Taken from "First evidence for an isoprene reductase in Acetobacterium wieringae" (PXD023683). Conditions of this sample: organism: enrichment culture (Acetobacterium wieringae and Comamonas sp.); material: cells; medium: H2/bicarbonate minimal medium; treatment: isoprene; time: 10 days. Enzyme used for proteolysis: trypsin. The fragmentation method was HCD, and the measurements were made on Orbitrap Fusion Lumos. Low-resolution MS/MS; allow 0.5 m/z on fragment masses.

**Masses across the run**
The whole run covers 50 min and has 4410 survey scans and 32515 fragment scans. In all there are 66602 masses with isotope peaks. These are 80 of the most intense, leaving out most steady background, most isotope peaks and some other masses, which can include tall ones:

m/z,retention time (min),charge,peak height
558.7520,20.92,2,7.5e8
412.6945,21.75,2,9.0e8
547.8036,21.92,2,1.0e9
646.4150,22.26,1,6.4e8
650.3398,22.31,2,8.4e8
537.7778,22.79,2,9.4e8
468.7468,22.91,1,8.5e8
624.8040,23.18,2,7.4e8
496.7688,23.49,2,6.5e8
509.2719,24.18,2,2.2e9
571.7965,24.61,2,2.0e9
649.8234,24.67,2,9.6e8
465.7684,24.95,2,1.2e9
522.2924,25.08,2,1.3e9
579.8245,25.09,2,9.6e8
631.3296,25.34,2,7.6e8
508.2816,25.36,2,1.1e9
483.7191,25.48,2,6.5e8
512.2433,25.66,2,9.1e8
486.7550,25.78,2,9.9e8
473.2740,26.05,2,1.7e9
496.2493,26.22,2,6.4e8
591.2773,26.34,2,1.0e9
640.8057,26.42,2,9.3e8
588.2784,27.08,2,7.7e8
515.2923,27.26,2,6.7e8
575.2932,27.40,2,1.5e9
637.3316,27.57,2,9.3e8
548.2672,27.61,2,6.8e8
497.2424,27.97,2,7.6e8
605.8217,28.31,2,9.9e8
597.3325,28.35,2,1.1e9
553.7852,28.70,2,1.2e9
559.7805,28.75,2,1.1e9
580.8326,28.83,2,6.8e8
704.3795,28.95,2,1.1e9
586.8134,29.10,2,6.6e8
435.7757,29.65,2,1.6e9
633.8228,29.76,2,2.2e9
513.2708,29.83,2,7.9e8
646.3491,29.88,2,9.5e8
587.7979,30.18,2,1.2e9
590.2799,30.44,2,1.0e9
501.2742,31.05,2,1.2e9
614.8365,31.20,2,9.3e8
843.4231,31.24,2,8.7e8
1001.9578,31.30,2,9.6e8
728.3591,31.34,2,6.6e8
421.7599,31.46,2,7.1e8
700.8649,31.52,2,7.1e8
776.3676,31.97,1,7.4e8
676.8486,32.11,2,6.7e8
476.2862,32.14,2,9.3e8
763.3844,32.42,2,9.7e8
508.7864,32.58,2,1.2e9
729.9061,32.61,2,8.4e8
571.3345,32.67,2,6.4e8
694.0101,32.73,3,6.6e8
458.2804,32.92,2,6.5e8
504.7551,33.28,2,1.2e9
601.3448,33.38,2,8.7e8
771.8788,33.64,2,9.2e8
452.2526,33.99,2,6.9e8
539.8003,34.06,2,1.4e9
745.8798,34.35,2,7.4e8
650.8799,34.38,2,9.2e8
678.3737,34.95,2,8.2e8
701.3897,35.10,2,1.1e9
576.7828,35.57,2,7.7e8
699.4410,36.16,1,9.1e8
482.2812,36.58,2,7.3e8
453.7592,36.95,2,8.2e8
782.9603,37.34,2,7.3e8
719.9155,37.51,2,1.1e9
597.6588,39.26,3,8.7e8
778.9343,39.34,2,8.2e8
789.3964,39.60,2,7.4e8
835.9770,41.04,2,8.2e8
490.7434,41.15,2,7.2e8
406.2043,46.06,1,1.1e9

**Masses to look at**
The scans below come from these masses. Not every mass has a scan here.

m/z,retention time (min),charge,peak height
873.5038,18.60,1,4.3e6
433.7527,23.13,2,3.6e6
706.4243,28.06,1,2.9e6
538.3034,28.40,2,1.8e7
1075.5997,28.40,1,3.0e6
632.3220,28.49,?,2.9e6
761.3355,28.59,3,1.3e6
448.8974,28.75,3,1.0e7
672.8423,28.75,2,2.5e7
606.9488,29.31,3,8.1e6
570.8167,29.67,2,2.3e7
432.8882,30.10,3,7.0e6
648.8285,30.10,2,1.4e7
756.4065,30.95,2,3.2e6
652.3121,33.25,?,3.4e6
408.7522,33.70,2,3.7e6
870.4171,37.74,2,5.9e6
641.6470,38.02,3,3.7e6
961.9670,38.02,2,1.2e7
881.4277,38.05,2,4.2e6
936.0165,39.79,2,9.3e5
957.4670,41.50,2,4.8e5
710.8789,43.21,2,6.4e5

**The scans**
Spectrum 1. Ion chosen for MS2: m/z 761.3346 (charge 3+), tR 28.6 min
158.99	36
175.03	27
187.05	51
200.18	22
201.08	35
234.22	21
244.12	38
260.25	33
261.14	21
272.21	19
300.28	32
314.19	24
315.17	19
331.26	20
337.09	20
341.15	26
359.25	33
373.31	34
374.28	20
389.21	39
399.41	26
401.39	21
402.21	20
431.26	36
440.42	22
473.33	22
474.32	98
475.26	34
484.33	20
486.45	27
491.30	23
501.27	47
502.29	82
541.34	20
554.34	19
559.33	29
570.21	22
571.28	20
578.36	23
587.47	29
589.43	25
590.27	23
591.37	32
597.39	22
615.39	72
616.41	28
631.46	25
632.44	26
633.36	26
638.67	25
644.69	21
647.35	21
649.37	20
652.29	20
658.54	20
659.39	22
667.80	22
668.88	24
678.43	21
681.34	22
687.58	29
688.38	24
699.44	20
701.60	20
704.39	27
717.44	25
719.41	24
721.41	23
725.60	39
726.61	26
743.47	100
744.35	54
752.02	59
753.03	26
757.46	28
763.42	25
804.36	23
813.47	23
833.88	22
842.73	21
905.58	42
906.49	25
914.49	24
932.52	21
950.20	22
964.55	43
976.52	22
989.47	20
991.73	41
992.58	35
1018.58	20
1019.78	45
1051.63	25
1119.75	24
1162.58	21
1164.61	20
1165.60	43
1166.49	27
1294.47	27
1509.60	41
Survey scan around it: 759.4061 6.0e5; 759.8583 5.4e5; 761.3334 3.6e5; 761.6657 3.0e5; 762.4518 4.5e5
Best candidate: DAISESDRN(+0.98)NQSPYDDPVMK
Estimated probability: 75%
Lower-ranked matches: DAISESDRNN(+0.98)QSPYDDPVMK (confidence 10%)
Explained peaks, taking the likeliest candidate: 474.32 = y4; 589.43 = y5; 704.39 = y6; 964.55 = y8; 1051.63 = y9; 647.35 = y11^2+; 991.73 = y17^2+; 187.05 = b2; 300.28 = b3; 989.47 = b9; 260.25 = y2-H2O; 158.99 = a2; 272.21 = a3; 699.44 = b13-H2O^2+ or y18^3+; 475.26 = y4 isotope

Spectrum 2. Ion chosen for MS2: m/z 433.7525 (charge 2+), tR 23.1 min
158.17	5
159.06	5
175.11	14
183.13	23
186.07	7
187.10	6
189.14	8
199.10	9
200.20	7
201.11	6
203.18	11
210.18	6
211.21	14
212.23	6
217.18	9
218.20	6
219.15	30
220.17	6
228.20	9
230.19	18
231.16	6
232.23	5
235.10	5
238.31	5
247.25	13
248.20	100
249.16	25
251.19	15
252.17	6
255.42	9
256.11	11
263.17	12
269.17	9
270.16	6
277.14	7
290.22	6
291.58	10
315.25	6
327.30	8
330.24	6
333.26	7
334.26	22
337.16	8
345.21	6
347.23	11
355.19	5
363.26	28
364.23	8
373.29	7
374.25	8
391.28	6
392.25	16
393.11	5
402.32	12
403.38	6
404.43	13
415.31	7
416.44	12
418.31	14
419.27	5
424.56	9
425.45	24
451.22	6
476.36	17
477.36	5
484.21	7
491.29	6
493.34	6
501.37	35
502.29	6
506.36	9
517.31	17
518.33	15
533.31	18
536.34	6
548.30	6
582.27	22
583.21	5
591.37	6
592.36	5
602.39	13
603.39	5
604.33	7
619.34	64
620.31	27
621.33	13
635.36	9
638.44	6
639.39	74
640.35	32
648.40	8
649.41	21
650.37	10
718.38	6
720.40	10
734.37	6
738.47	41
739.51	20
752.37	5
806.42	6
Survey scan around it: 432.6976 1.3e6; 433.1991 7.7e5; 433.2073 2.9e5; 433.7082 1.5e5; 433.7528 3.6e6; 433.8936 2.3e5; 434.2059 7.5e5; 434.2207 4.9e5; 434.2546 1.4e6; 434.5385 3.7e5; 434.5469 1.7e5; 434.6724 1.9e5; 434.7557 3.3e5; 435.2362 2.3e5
Best candidate: KVYIDTK
Estimated probability: 98%
Explained peaks: 248.20 = y2; 476.36 = y4; 639.39 = y5; 738.47 = y6; 228.20 = b2; 391.28 = b3; 619.34 = b5; 720.40 = b6; 345.21 = y3-H2O; 210.18 = b2-H2O; 211.21 = b2-NH3; 373.29 = b3-H2O; 374.25 = b3-NH3; 602.39 = b5-NH3; 363.26 = y3 or a3; 477.36 = y4 isotope; 603.39 = b5-NH3 isotope; 620.31 = b5 isotope; 640.35 = y5 isotope; 739.51 = y6 isotope

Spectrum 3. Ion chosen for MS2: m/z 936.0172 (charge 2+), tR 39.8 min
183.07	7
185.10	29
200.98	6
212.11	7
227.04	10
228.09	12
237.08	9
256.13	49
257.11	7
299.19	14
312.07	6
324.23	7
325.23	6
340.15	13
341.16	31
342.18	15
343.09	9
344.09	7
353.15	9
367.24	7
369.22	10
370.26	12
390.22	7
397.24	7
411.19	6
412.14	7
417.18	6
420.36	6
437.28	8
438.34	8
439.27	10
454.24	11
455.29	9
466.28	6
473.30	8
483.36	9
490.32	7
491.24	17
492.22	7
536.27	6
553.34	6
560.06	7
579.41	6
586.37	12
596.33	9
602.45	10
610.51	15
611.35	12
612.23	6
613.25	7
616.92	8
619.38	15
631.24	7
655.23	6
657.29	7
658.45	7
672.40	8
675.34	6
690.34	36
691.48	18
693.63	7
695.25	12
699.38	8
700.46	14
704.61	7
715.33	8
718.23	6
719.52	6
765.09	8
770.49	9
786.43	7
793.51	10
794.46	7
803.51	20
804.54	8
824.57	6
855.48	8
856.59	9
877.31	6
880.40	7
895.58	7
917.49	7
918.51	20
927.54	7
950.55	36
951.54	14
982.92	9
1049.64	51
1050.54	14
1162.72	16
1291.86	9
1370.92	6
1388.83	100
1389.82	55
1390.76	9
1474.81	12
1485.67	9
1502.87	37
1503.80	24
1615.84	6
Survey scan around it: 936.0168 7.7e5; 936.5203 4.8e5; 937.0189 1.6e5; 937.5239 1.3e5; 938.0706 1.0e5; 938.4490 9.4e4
Best candidate: IAAINPEIVFIAQGSEAK
Estimated probability: 99%
Explained peaks: 491.24 = y5; 619.38 = y6; 690.34 = y7; 803.51 = y8; 950.55 = y9; 1049.64 = y10; 1162.72 = y11; 1291.86 = y12; 1388.83 = y13; 695.25 = y13^2+; 1502.87 = y14; 1615.84 = y15; 185.10 = b2; 256.13 = b3; 369.22 = b4; 483.36 = b5; 417.18 = y4-NH3; 473.30 = y5-H2O; 672.40 = y7-H2O; 786.43 = y8-NH3; 1370.92 = y13-H2O; 466.28 = b5-NH3; 228.09 = a3; 492.22 = y5 isotope; 951.54 = y9 isotope; 1050.54 = y10 isotope; 1389.82 = y13 isotope; 1503.80 = y14 isotope

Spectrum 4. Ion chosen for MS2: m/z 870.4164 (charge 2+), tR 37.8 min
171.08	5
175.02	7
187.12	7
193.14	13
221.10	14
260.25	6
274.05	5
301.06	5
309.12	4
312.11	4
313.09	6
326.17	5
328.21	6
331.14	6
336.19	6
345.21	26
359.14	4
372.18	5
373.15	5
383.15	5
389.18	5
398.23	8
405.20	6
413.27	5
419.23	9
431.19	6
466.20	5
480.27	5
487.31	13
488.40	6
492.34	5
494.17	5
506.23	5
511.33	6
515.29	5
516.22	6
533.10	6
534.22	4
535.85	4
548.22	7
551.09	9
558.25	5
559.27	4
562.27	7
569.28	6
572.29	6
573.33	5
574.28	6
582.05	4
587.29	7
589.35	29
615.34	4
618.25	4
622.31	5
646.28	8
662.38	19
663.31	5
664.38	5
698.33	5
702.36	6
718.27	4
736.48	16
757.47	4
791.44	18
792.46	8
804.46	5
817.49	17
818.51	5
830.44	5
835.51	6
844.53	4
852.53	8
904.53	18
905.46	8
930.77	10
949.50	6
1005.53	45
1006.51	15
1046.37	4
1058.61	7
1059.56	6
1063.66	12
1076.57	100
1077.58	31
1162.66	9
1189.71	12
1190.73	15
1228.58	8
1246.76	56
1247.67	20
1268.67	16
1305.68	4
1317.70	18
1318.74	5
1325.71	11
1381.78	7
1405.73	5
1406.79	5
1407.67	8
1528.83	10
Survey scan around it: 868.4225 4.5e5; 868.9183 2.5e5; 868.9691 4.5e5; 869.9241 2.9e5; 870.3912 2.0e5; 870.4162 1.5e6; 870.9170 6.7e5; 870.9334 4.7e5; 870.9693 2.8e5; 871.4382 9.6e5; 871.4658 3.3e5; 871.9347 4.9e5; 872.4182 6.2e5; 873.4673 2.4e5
Best candidate: GYDSAGIATLENEMIR
Estimated probability: 99%
Explained peaks: 175.02 = y1; 419.23 = y3; 548.22 = y4; 662.38 = y5; 791.44 = y6; 904.53 = y7; 1005.53 = y8; 1076.57 = y9; 1189.71 = y10; 1246.76 = y11; 1317.70 = y12; 221.10 = b2; 336.19 = b3; 494.17 = b5; 551.09 = b6; 664.38 = b7; 949.50 = b10; 1058.61 = y9-H2O; 1228.58 = y11-H2O; 405.20 = b4-H2O; 646.28 = b7-H2O; 193.14 = a2; 466.20 = a5; 663.31 = y5 isotope; 792.46 = y6 isotope; 905.46 = y7 isotope; 1006.51 = y8 isotope; 1077.58 = y9 isotope; 1247.67 = y11 isotope; 1318.74 = y12 isotope

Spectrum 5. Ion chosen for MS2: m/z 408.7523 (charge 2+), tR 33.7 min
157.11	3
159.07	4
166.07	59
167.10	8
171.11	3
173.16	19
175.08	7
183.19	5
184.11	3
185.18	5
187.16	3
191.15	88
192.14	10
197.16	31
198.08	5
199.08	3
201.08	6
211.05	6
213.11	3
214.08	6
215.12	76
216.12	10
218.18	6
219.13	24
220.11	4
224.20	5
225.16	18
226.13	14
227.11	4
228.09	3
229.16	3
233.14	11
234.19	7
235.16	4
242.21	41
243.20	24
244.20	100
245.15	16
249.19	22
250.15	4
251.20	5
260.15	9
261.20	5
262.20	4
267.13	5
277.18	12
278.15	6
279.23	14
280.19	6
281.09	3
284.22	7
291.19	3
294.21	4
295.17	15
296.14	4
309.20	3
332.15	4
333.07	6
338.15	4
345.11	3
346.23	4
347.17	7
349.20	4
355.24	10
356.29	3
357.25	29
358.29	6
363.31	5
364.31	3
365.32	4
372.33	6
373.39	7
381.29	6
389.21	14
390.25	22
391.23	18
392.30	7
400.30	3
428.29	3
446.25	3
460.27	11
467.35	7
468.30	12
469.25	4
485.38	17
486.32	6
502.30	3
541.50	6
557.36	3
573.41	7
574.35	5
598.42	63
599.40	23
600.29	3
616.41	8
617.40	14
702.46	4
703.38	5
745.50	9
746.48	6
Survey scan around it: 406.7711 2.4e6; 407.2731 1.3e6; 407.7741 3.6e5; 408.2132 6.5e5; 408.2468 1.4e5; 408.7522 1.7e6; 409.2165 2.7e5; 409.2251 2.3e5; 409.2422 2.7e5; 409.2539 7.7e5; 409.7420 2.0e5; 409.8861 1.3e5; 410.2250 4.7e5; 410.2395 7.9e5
Best candidate: AFLQIPK
Estimated probability: 65%
Explained peaks: 244.20 = y2; 357.25 = y3; 485.38 = y4; 598.42 = y5; 745.50 = y6; 219.13 = b2; 332.15 = b3; 460.27 = b4; 573.41 = b5; 468.30 = y4-NH3; 201.08 = b2-H2O; 191.15 = a2; 358.29 = y3 isotope; 469.25 = y4-NH3 isotope; 486.32 = y4 isotope; 599.40 = y5 isotope

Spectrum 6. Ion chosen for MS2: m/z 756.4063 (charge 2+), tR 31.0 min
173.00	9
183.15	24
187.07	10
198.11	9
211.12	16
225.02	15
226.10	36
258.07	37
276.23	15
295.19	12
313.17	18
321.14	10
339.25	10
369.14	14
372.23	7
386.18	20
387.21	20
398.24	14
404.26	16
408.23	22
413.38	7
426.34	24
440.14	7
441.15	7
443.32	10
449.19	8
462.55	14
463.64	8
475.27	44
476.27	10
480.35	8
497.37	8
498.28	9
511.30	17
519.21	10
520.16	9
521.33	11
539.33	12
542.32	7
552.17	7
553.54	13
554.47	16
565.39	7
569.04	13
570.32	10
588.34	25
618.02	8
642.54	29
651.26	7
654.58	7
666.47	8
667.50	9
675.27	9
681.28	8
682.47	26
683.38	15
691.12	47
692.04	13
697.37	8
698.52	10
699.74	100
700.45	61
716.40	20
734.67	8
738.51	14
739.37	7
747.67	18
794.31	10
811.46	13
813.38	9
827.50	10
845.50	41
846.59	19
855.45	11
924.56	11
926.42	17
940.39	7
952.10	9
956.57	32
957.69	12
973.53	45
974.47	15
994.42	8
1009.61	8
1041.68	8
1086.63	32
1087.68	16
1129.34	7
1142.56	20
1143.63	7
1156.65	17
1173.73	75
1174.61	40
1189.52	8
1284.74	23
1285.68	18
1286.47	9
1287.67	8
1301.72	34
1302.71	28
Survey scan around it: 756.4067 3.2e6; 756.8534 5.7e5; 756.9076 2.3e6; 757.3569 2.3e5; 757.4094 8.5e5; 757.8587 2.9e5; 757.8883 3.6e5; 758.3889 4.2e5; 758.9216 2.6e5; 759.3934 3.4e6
Best candidate: LPQSIQEQLAQEK
Estimated probability: 99%
Explained peaks: 276.23 = y2; 404.26 = y3; 475.27 = y4; 588.34 = y5; 716.40 = y6; 845.50 = y7; 973.53 = y8; 1086.63 = y9; 1173.73 = y10; 1301.72 = y11; 699.74 = y12^2+; 211.12 = b2; 339.25 = b3; 426.34 = b4; 539.33 = b5; 667.50 = b6; 924.56 = b8; 827.50 = y7-H2O; 1156.65 = y10-NH3; 1284.74 = y11-NH3; 321.14 = b3-H2O; 408.23 = b4-H2O; 521.33 = b5-H2O; 183.15 = a2; 398.24 = a4; 511.30 = a5; 1009.61 = a9; 747.67 = p-H2O^2+; 476.27 = y4 isotope; 846.59 = y7 isotope; 974.47 = y8 isotope; 1087.68 = y9 isotope; 1174.61 = y10 isotope; 1285.68 = y11-NH3 isotope; 1302.71 = y11 isotope

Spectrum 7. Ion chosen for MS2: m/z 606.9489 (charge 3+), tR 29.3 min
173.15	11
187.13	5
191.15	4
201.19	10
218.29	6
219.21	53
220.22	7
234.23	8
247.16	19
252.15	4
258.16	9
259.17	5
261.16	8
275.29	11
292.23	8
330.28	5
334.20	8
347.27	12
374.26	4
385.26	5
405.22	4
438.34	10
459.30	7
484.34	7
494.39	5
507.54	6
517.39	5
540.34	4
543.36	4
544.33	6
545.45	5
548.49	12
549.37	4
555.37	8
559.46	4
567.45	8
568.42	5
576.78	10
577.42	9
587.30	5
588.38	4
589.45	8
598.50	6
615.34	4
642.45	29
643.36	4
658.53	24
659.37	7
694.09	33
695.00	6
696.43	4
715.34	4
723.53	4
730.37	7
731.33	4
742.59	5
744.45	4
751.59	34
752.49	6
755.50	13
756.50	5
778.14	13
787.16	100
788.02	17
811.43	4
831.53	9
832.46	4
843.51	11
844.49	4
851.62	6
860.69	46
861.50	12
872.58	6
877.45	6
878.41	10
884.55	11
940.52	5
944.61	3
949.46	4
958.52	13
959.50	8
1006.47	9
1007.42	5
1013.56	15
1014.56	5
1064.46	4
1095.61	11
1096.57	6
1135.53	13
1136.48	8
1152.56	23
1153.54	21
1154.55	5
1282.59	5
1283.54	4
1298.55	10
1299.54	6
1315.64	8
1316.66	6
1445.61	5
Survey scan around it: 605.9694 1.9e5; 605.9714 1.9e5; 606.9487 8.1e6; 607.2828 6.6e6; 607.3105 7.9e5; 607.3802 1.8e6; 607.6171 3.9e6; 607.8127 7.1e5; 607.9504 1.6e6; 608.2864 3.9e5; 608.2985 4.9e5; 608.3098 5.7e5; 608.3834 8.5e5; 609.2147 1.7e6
Best candidate: VFADAYGHDFEEYKK
Estimated probability: 99%
Explained peaks: 275.29 = y2; 438.34 = y3; 567.45 = y4; 696.43 = y5; 843.51 = y6; 958.52 = y7; 1095.61 = y8; 548.49 = y8^2+; 1152.56 = y9; 576.78 = y9^2+; 1315.64 = y10; 658.53 = y10^2+; 694.09 = y11^2+; 751.59 = y12^2+; 787.16 = y13^2+; 860.69 = y14^2+; 247.16 = b2; 258.16 = y2-NH3; 940.52 = y7-H2O; 1135.53 = y9-NH3; 778.14 = y13-H2O^2+; 219.21 = a2; 844.49 = y6 isotope; 959.50 = y7 isotope; 1096.57 = y8 isotope; 1136.48 = y9-NH3 isotope; 1153.54 = y9 isotope; 1316.66 = y10 isotope

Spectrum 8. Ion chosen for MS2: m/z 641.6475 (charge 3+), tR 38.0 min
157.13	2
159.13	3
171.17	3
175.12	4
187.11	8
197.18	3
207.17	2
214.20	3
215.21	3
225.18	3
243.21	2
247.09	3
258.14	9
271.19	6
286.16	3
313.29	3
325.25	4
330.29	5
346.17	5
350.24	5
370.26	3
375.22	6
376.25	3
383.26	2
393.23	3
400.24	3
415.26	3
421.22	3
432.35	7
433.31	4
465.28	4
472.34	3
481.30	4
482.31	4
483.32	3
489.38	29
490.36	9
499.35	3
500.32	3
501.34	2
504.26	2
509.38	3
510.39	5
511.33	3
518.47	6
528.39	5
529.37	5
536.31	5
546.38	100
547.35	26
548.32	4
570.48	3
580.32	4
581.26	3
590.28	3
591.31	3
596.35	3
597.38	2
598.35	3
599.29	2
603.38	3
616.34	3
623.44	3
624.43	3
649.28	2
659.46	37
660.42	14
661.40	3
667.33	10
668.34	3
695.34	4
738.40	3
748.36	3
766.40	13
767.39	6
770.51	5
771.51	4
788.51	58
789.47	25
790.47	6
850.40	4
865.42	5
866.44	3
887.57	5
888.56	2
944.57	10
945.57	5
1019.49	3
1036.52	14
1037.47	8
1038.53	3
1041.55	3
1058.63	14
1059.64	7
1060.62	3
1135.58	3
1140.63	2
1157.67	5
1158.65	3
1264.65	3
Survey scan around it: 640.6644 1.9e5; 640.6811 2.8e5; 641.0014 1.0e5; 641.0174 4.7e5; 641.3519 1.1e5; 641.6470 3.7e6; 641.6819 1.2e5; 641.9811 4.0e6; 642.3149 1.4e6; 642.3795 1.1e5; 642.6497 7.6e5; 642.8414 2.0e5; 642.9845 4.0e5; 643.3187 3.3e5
Best candidate: ADAYDMVVNGVELGGGSIR
Estimated probability: 99%
Explained peaks: 175.12 = y1; 375.22 = y3; 432.35 = y4; 489.38 = y5; 546.38 = y6; 659.46 = y7; 788.51 = y8; 887.57 = y9; 944.57 = y10; 1058.63 = y11; 1157.67 = y12; 187.11 = b2; 258.14 = b3; 421.22 = b4; 536.31 = b5; 667.33 = b6; 766.40 = b7; 865.42 = b8; 1036.52 = b10; 1135.58 = b11; 1264.65 = b12; 415.26 = y4-NH3; 528.39 = y6-H2O; 770.51 = y8-H2O; 649.28 = b6-H2O; 748.36 = b7-H2O; 159.13 = a2; 547.35 = y6 isotope; 660.42 = y7 isotope; 668.34 = b6 isotope; 767.39 = b7 isotope; 789.47 = y8 isotope; 866.44 = b8 isotope; 888.56 = y9 isotope; 945.57 = y10 isotope; 1037.47 = b10 isotope; 1059.64 = y11 isotope; 1158.65 = y12 isotope

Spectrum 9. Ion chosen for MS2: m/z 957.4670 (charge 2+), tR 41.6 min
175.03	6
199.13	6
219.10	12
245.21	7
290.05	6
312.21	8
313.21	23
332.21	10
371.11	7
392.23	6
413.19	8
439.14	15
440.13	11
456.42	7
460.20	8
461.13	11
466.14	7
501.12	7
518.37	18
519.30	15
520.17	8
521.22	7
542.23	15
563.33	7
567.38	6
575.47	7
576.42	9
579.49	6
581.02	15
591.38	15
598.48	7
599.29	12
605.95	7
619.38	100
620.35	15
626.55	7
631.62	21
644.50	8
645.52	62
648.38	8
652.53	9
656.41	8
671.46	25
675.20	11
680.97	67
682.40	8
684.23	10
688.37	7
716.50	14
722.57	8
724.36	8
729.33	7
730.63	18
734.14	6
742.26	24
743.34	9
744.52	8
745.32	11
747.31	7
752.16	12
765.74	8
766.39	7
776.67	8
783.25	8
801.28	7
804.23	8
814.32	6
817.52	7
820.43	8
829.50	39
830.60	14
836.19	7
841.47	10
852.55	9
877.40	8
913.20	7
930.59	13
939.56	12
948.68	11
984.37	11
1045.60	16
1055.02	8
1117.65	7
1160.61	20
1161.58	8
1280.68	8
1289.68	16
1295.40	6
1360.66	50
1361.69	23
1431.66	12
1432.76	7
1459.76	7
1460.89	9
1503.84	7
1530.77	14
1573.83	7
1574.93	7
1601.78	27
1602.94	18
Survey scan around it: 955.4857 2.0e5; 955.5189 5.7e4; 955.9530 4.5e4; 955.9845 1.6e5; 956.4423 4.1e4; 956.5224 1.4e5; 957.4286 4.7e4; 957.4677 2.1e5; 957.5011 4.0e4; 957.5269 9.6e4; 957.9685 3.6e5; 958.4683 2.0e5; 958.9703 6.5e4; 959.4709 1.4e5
Best candidate: RAEYVPITDDEAVAAFF
Estimated probability: 99%
Explained peaks: 313.21 = y2; 984.37 = y9; 619.38 = b5; 716.50 = b6; 829.50 = b7; 930.59 = b8; 1045.60 = b9; 1160.61 = b10; 581.02 = b10^2+; 1289.68 = b11; 645.52 = b11^2+; 1360.66 = b12; 680.97 = b12^2+; 1459.76 = b13; 730.63 = b13^2+; 1530.77 = b14; 1601.78 = b15; 591.38 = a5; 688.37 = a6; 1573.83 = a15; 948.68 = p-H2O^2+; 620.35 = b5 isotope; 830.60 = b7 isotope; 1161.58 = b10 isotope; 1361.69 = b12 isotope; 1602.94 = b15 isotope

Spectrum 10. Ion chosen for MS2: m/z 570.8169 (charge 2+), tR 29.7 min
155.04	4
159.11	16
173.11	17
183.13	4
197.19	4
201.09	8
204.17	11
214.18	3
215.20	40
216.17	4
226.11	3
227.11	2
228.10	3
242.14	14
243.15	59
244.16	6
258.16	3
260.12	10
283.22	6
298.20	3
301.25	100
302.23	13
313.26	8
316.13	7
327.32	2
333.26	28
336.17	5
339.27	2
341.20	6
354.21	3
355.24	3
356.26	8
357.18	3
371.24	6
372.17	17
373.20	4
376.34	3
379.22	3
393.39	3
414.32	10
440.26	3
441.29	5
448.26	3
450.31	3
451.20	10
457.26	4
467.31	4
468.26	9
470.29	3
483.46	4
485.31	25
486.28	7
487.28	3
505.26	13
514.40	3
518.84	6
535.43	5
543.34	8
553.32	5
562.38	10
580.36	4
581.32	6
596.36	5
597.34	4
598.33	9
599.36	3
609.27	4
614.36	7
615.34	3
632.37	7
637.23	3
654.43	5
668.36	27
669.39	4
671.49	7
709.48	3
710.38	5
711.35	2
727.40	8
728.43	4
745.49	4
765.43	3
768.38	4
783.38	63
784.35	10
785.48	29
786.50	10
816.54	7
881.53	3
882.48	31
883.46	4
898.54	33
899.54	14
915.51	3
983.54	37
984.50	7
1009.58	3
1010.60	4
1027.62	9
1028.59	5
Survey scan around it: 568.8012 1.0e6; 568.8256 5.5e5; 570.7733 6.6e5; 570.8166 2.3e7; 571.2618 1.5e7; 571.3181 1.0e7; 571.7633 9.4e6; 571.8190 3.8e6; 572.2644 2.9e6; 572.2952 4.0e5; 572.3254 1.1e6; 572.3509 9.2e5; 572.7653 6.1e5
Best candidate: LEINQEIPGK
Estimated probability: 99%
Explained peaks: 204.17 = y2; 301.25 = y3; 414.32 = y4; 543.34 = y5; 671.49 = y6; 785.48 = y7; 898.54 = y8; 1027.62 = y9; 243.15 = b2; 356.26 = b3; 470.29 = b4; 598.33 = b5; 727.40 = b6; 283.22 = y3-H2O; 768.38 = y7-NH3; 881.53 = y8-NH3; 1009.58 = y9-H2O; 580.36 = b5-H2O; 581.32 = b5-NH3; 709.48 = b6-H2O; 710.38 = b6-NH3; 215.20 = a2; 357.18 = b3 isotope; 599.36 = b5 isotope; 711.35 = b6-NH3 isotope; 728.43 = b6 isotope; 786.50 = y7 isotope; 899.54 = y8 isotope; 1028.59 = y9 isotope

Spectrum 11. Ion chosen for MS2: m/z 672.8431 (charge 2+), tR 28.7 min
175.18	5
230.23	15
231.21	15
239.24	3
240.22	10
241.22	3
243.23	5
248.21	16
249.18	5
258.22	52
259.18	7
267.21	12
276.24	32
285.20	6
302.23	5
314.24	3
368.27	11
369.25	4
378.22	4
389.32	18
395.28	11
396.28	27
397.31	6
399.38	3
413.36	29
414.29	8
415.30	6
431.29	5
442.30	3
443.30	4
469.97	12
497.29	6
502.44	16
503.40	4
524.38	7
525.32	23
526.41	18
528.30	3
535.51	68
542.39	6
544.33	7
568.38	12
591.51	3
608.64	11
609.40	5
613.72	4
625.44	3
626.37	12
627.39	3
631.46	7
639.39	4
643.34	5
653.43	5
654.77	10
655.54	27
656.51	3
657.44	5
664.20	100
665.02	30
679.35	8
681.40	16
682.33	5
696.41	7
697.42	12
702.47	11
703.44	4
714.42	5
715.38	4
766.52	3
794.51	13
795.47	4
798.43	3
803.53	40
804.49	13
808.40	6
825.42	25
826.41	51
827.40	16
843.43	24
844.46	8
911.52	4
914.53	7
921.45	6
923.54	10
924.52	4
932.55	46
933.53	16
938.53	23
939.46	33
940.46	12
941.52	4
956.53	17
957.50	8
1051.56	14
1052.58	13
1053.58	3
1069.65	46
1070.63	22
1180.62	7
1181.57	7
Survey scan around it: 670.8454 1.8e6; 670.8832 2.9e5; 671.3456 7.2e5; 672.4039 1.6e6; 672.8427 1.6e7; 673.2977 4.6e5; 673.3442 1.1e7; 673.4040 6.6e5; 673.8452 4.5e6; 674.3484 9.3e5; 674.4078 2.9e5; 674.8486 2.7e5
Best candidate: QFHETAELLEK
Estimated probability: 99%
Explained peaks: 389.32 = y3; 502.44 = y4; 631.46 = y5; 702.47 = y6; 803.53 = y7; 932.55 = y8; 1069.65 = y9; 413.36 = b3; 542.39 = b4; 643.34 = b5; 714.42 = b6; 843.43 = b7; 956.53 = b8; 914.53 = y8-H2O; 258.22 = b2-H2O; 395.28 = b3-H2O; 396.28 = b3-NH3; 524.38 = b4-H2O; 525.32 = b4-NH3; 625.44 = b5-H2O; 626.37 = b5-NH3; 696.41 = b6-H2O; 697.42 = b6-NH3; 825.42 = b7-H2O; 826.41 = b7-NH3; 938.53 = b8-H2O; 939.46 = b8-NH3; 1051.56 = b9-H2O; 1180.62 = b10-H2O; 1181.57 = b10-NH3; 248.21 = a2; 276.24 = y2 or b2; 535.51 = y9^2+ or b9^2+; 664.20 = p-H2O^2+; 397.31 = b3-NH3 isotope; 414.29 = b3 isotope; 503.40 = y4 isotope; 627.39 = b5-NH3 isotope; 703.44 = y6 isotope; 804.49 = y7 isotope; 827.40 = b7-NH3 isotope; 844.46 = b7 isotope; 933.53 = y8 isotope; 940.46 = b8-NH3 isotope; 957.50 = b8 isotope; 1070.63 = y9 isotope

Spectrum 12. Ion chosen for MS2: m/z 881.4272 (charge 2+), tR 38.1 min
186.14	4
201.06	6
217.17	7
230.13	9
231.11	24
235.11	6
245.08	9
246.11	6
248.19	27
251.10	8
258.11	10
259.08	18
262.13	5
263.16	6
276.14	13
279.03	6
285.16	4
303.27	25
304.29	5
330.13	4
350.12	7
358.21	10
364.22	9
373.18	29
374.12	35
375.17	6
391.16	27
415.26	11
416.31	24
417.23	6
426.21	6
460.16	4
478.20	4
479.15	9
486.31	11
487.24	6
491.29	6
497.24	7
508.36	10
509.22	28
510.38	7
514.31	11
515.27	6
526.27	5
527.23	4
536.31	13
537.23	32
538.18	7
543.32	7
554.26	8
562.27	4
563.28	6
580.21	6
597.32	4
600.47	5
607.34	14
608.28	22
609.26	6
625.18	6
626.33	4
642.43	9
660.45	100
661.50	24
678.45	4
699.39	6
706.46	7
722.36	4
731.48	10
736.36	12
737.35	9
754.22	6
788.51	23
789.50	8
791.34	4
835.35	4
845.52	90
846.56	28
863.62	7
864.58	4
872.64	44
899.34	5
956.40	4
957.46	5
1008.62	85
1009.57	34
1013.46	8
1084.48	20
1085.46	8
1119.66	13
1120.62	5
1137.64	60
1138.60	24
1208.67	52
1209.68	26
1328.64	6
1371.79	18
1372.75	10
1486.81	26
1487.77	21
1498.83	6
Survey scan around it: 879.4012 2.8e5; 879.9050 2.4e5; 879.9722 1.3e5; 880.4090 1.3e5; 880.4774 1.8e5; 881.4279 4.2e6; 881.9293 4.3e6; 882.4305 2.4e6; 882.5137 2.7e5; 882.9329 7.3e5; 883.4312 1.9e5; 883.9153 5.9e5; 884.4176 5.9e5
Best candidate: QFDYAEYGGAPFLGVK
Estimated probability: 99%
Explained peaks: 303.27 = y3; 416.31 = y4; 563.28 = y5; 660.45 = y6; 731.48 = y7; 788.51 = y8; 845.52 = y9; 1008.62 = y10; 1137.64 = y11; 1208.67 = y12; 1371.79 = y13; 1486.81 = y14; 276.14 = b2; 391.16 = b3; 554.26 = b4; 625.18 = b5; 754.22 = b6; 285.16 = y3-H2O; 642.43 = y6-H2O; 1119.66 = y11-H2O; 258.11 = b2-H2O; 259.08 = b2-NH3; 373.18 = b3-H2O; 374.12 = b3-NH3; 536.31 = b4-H2O; 537.23 = b4-NH3; 607.34 = b5-H2O; 608.28 = b5-NH3; 736.36 = b6-H2O; 899.34 = b7-H2O; 956.40 = b8-H2O; 957.46 = b8-NH3; 1013.46 = b9-H2O; 1084.48 = b10-H2O; 1328.64 = b12-H2O; 1498.83 = b14-H2O; 248.19 = a2; 526.27 = a4; 597.32 = a5; 872.64 = p-H2O^2+; 375.17 = b3-NH3 isotope; 417.23 = y4 isotope; 538.18 = b4-NH3 isotope; 609.26 = b5-NH3 isotope; 661.50 = y6 isotope; 789.50 = y8 isotope; 846.56 = y9 isotope; 1009.57 = y10 isotope; 1138.60 = y11 isotope; 1209.68 = y12 isotope; 1372.75 = y13 isotope; 1487.77 = y14 isotope

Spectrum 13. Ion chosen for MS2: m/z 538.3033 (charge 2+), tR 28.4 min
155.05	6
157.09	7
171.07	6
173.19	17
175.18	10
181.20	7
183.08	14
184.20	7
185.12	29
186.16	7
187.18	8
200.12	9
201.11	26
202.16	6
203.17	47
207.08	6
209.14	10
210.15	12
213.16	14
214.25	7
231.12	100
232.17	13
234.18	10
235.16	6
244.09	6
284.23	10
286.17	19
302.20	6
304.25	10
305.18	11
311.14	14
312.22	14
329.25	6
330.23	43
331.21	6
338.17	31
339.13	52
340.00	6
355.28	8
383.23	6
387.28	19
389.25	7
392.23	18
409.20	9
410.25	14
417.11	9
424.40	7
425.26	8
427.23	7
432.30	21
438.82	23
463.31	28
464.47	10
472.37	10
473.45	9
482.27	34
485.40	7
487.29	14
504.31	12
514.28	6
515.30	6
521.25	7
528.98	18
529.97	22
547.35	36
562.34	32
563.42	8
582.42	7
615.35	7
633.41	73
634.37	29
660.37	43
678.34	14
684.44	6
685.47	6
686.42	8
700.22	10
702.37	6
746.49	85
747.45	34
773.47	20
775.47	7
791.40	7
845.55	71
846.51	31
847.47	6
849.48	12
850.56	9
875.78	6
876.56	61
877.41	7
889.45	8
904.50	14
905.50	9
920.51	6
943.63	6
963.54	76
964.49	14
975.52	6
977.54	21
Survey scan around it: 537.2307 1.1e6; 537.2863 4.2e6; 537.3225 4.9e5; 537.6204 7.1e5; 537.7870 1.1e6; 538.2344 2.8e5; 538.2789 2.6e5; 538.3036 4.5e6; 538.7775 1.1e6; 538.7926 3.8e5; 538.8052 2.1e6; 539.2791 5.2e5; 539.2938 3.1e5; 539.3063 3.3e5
Best candidate: TEVLAVASASK
Estimated probability: 99%
Explained peaks: 234.18 = y2; 305.18 = y3; 392.23 = y4; 463.31 = y5; 562.34 = y6; 633.41 = y7; 746.49 = y8; 845.55 = y9; 231.12 = b2; 330.23 = b3; 514.28 = b5; 684.44 = b7; 615.35 = y7-H2O; 213.16 = b2-H2O; 425.26 = b4-H2O; 203.17 = a2; 302.20 = a3; 464.47 = y5 isotope; 563.42 = y6 isotope; 634.37 = y7 isotope; 747.45 = y8 isotope; 846.51 = y9 isotope

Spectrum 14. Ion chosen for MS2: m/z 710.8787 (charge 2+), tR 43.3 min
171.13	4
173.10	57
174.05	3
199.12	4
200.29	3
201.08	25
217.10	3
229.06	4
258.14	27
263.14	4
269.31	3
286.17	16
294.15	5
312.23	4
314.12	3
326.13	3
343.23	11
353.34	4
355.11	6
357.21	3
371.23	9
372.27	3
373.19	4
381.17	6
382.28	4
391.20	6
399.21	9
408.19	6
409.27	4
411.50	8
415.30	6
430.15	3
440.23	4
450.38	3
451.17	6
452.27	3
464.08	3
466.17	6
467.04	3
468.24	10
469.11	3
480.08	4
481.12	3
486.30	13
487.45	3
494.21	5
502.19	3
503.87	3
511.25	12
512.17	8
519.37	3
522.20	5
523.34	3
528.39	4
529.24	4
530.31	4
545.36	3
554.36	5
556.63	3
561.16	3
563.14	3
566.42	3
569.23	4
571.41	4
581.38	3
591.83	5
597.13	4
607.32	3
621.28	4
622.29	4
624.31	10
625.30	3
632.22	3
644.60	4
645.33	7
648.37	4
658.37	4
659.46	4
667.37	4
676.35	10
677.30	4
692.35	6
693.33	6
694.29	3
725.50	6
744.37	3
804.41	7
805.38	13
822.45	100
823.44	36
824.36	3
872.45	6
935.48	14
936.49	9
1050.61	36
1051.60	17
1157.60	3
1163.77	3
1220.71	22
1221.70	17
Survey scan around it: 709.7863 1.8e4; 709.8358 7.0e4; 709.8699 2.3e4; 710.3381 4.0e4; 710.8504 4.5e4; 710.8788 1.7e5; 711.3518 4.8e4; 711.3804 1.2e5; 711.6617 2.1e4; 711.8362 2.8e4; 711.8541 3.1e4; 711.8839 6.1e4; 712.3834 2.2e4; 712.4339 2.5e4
Best candidate: SIGIDIPTLCNFK
Estimated probability: 99%
Explained peaks: 294.15 = y2; 408.19 = y3; 511.25 = y4; 624.31 = y5; 822.45 = y7; 935.48 = y8; 1050.61 = y9; 1220.71 = y11; 201.08 = b2; 258.14 = b3; 371.23 = b4; 486.30 = b5; 391.20 = y3-NH3; 494.21 = y4-NH3; 607.32 = y5-NH3; 804.41 = y7-H2O; 805.38 = y7-NH3; 468.24 = b5-H2O; 581.38 = b6-H2O; 173.10 = a2; 343.23 = a4; 372.27 = b4 isotope; 469.11 = b5-H2O isotope; 487.45 = b5 isotope; 625.30 = y5 isotope; 823.44 = y7 isotope; 936.49 = y8 isotope; 1051.60 = y9 isotope; 1221.70 = y11 isotope

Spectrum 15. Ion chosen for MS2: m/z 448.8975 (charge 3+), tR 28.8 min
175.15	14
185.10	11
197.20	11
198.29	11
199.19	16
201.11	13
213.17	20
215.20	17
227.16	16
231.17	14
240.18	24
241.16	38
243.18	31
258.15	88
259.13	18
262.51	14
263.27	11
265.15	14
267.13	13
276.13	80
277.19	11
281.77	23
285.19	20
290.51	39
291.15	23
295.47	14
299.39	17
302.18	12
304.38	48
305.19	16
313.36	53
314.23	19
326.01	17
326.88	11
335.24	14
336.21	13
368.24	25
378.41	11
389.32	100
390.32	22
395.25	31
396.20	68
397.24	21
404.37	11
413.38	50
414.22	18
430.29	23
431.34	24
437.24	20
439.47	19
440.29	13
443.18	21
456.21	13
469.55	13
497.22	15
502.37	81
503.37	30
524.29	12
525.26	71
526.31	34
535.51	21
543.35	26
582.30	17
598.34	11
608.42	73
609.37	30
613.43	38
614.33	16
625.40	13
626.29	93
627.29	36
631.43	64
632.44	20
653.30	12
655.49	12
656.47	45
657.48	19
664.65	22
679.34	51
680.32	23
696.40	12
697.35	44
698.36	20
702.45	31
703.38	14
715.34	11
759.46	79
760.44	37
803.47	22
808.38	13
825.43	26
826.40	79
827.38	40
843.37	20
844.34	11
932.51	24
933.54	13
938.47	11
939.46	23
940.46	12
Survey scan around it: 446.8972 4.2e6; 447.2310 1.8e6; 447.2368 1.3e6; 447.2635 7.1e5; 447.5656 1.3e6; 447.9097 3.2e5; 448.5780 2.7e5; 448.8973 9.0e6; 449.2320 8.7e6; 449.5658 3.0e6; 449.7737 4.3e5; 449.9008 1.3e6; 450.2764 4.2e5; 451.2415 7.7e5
The same neutral mass as scan 11, at another charge and at about the same time. The peaks in common include scan 11's b7, y3, y4, y5, y6, y7 and y8.
Best candidate: QFHETAELLEK
Estimated probability: 99%
Explained peaks: 389.32 = y3; 502.37 = y4; 631.43 = y5; 702.45 = y6; 803.47 = y7; 932.51 = y8; 843.37 = b7; 395.25 = b3-H2O; 524.29 = b4-H2O; 525.26 = b4-NH3; 696.40 = b6-H2O; 825.43 = b7-H2O; 258.15 = b2-H2O or y2-H2O; 276.13 = b2 or y2; 413.38 = b3 or b7-H2O^2+; 535.51 = y9^2+ or b9^2+; 390.32 = y3 isotope; 503.37 = y4 isotope; 632.44 = y5 isotope; 703.38 = y6 isotope; 844.34 = b7 isotope; 933.54 = y8 isotope

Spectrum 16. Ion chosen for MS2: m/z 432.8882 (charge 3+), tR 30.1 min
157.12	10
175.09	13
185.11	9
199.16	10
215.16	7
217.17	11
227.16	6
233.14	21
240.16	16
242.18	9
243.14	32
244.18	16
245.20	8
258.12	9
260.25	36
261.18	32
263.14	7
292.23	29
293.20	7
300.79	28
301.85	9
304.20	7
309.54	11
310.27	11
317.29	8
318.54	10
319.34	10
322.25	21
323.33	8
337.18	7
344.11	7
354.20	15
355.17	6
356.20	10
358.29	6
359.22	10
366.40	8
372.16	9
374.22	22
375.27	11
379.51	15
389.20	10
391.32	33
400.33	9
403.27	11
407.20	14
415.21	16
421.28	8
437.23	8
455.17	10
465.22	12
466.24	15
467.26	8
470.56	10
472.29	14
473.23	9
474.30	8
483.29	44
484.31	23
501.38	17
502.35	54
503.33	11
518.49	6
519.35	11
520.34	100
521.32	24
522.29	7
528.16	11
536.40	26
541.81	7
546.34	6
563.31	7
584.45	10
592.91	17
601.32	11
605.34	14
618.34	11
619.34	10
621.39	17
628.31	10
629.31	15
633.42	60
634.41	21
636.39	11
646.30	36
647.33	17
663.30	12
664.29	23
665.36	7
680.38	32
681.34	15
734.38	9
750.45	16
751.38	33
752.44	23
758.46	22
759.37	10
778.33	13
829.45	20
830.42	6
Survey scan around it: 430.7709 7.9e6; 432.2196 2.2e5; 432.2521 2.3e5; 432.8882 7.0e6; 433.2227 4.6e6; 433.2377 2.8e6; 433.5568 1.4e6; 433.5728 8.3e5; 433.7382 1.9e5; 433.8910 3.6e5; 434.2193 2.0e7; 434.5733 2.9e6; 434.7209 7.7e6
Best candidate: EKNEYIEMIK
Estimated probability: 99%
Explained peaks: 260.25 = y2; 391.32 = y3; 520.34 = y4; 633.42 = y5; 317.29 = y5^2+; 584.45 = y9^2+; 258.12 = b2; 372.16 = b3; 501.38 = b4; 664.29 = b5; 389.20 = b6^2+; 519.35 = b8^2+; 374.22 = y3-NH3; 502.35 = y4-H2O; 240.16 = b2-H2O; 354.20 = b3-H2O; 483.29 = b4-H2O; 646.30 = b5-H2O; 521.32 = y4 isotope; 634.41 = y5 isotope; 647.33 = b5-H2O isotope; 665.36 = b5 isotope

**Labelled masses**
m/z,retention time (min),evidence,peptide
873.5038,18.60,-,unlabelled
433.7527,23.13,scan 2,KVYIDTK
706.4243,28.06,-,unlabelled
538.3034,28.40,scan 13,TEVLAVASASK
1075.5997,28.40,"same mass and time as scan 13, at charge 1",TEVLAVASASK
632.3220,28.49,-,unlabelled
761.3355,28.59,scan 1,DAISESDRN(+0.98)NQSPYDDPVMK (site uncertain)
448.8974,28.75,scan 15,QFHETAELLEK
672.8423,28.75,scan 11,QFHETAELLEK
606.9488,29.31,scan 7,VFADAYGHDFEEYKK
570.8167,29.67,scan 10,LEINQEIPGK
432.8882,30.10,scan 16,EKNEYIEMIK
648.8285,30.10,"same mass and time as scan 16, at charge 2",EKNEYIEMIK
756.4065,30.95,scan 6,LPQSIQEQLAQEK
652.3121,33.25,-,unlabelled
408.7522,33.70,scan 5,AFLQIPK (uncertain)
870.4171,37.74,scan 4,GYDSAGIATLENEMIR
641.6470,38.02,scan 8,ADAYDMVVNGVELGGGSIR
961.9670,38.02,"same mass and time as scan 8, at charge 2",ADAYDMVVNGVELGGGSIR
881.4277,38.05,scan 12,QFDYAEYGGAPFLGVK
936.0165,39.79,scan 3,IAAINPEIVFIAQGSEAK
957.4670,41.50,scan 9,RAEYVPITDDEAVAAFF
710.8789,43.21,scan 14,SIGIDIPTLCNFK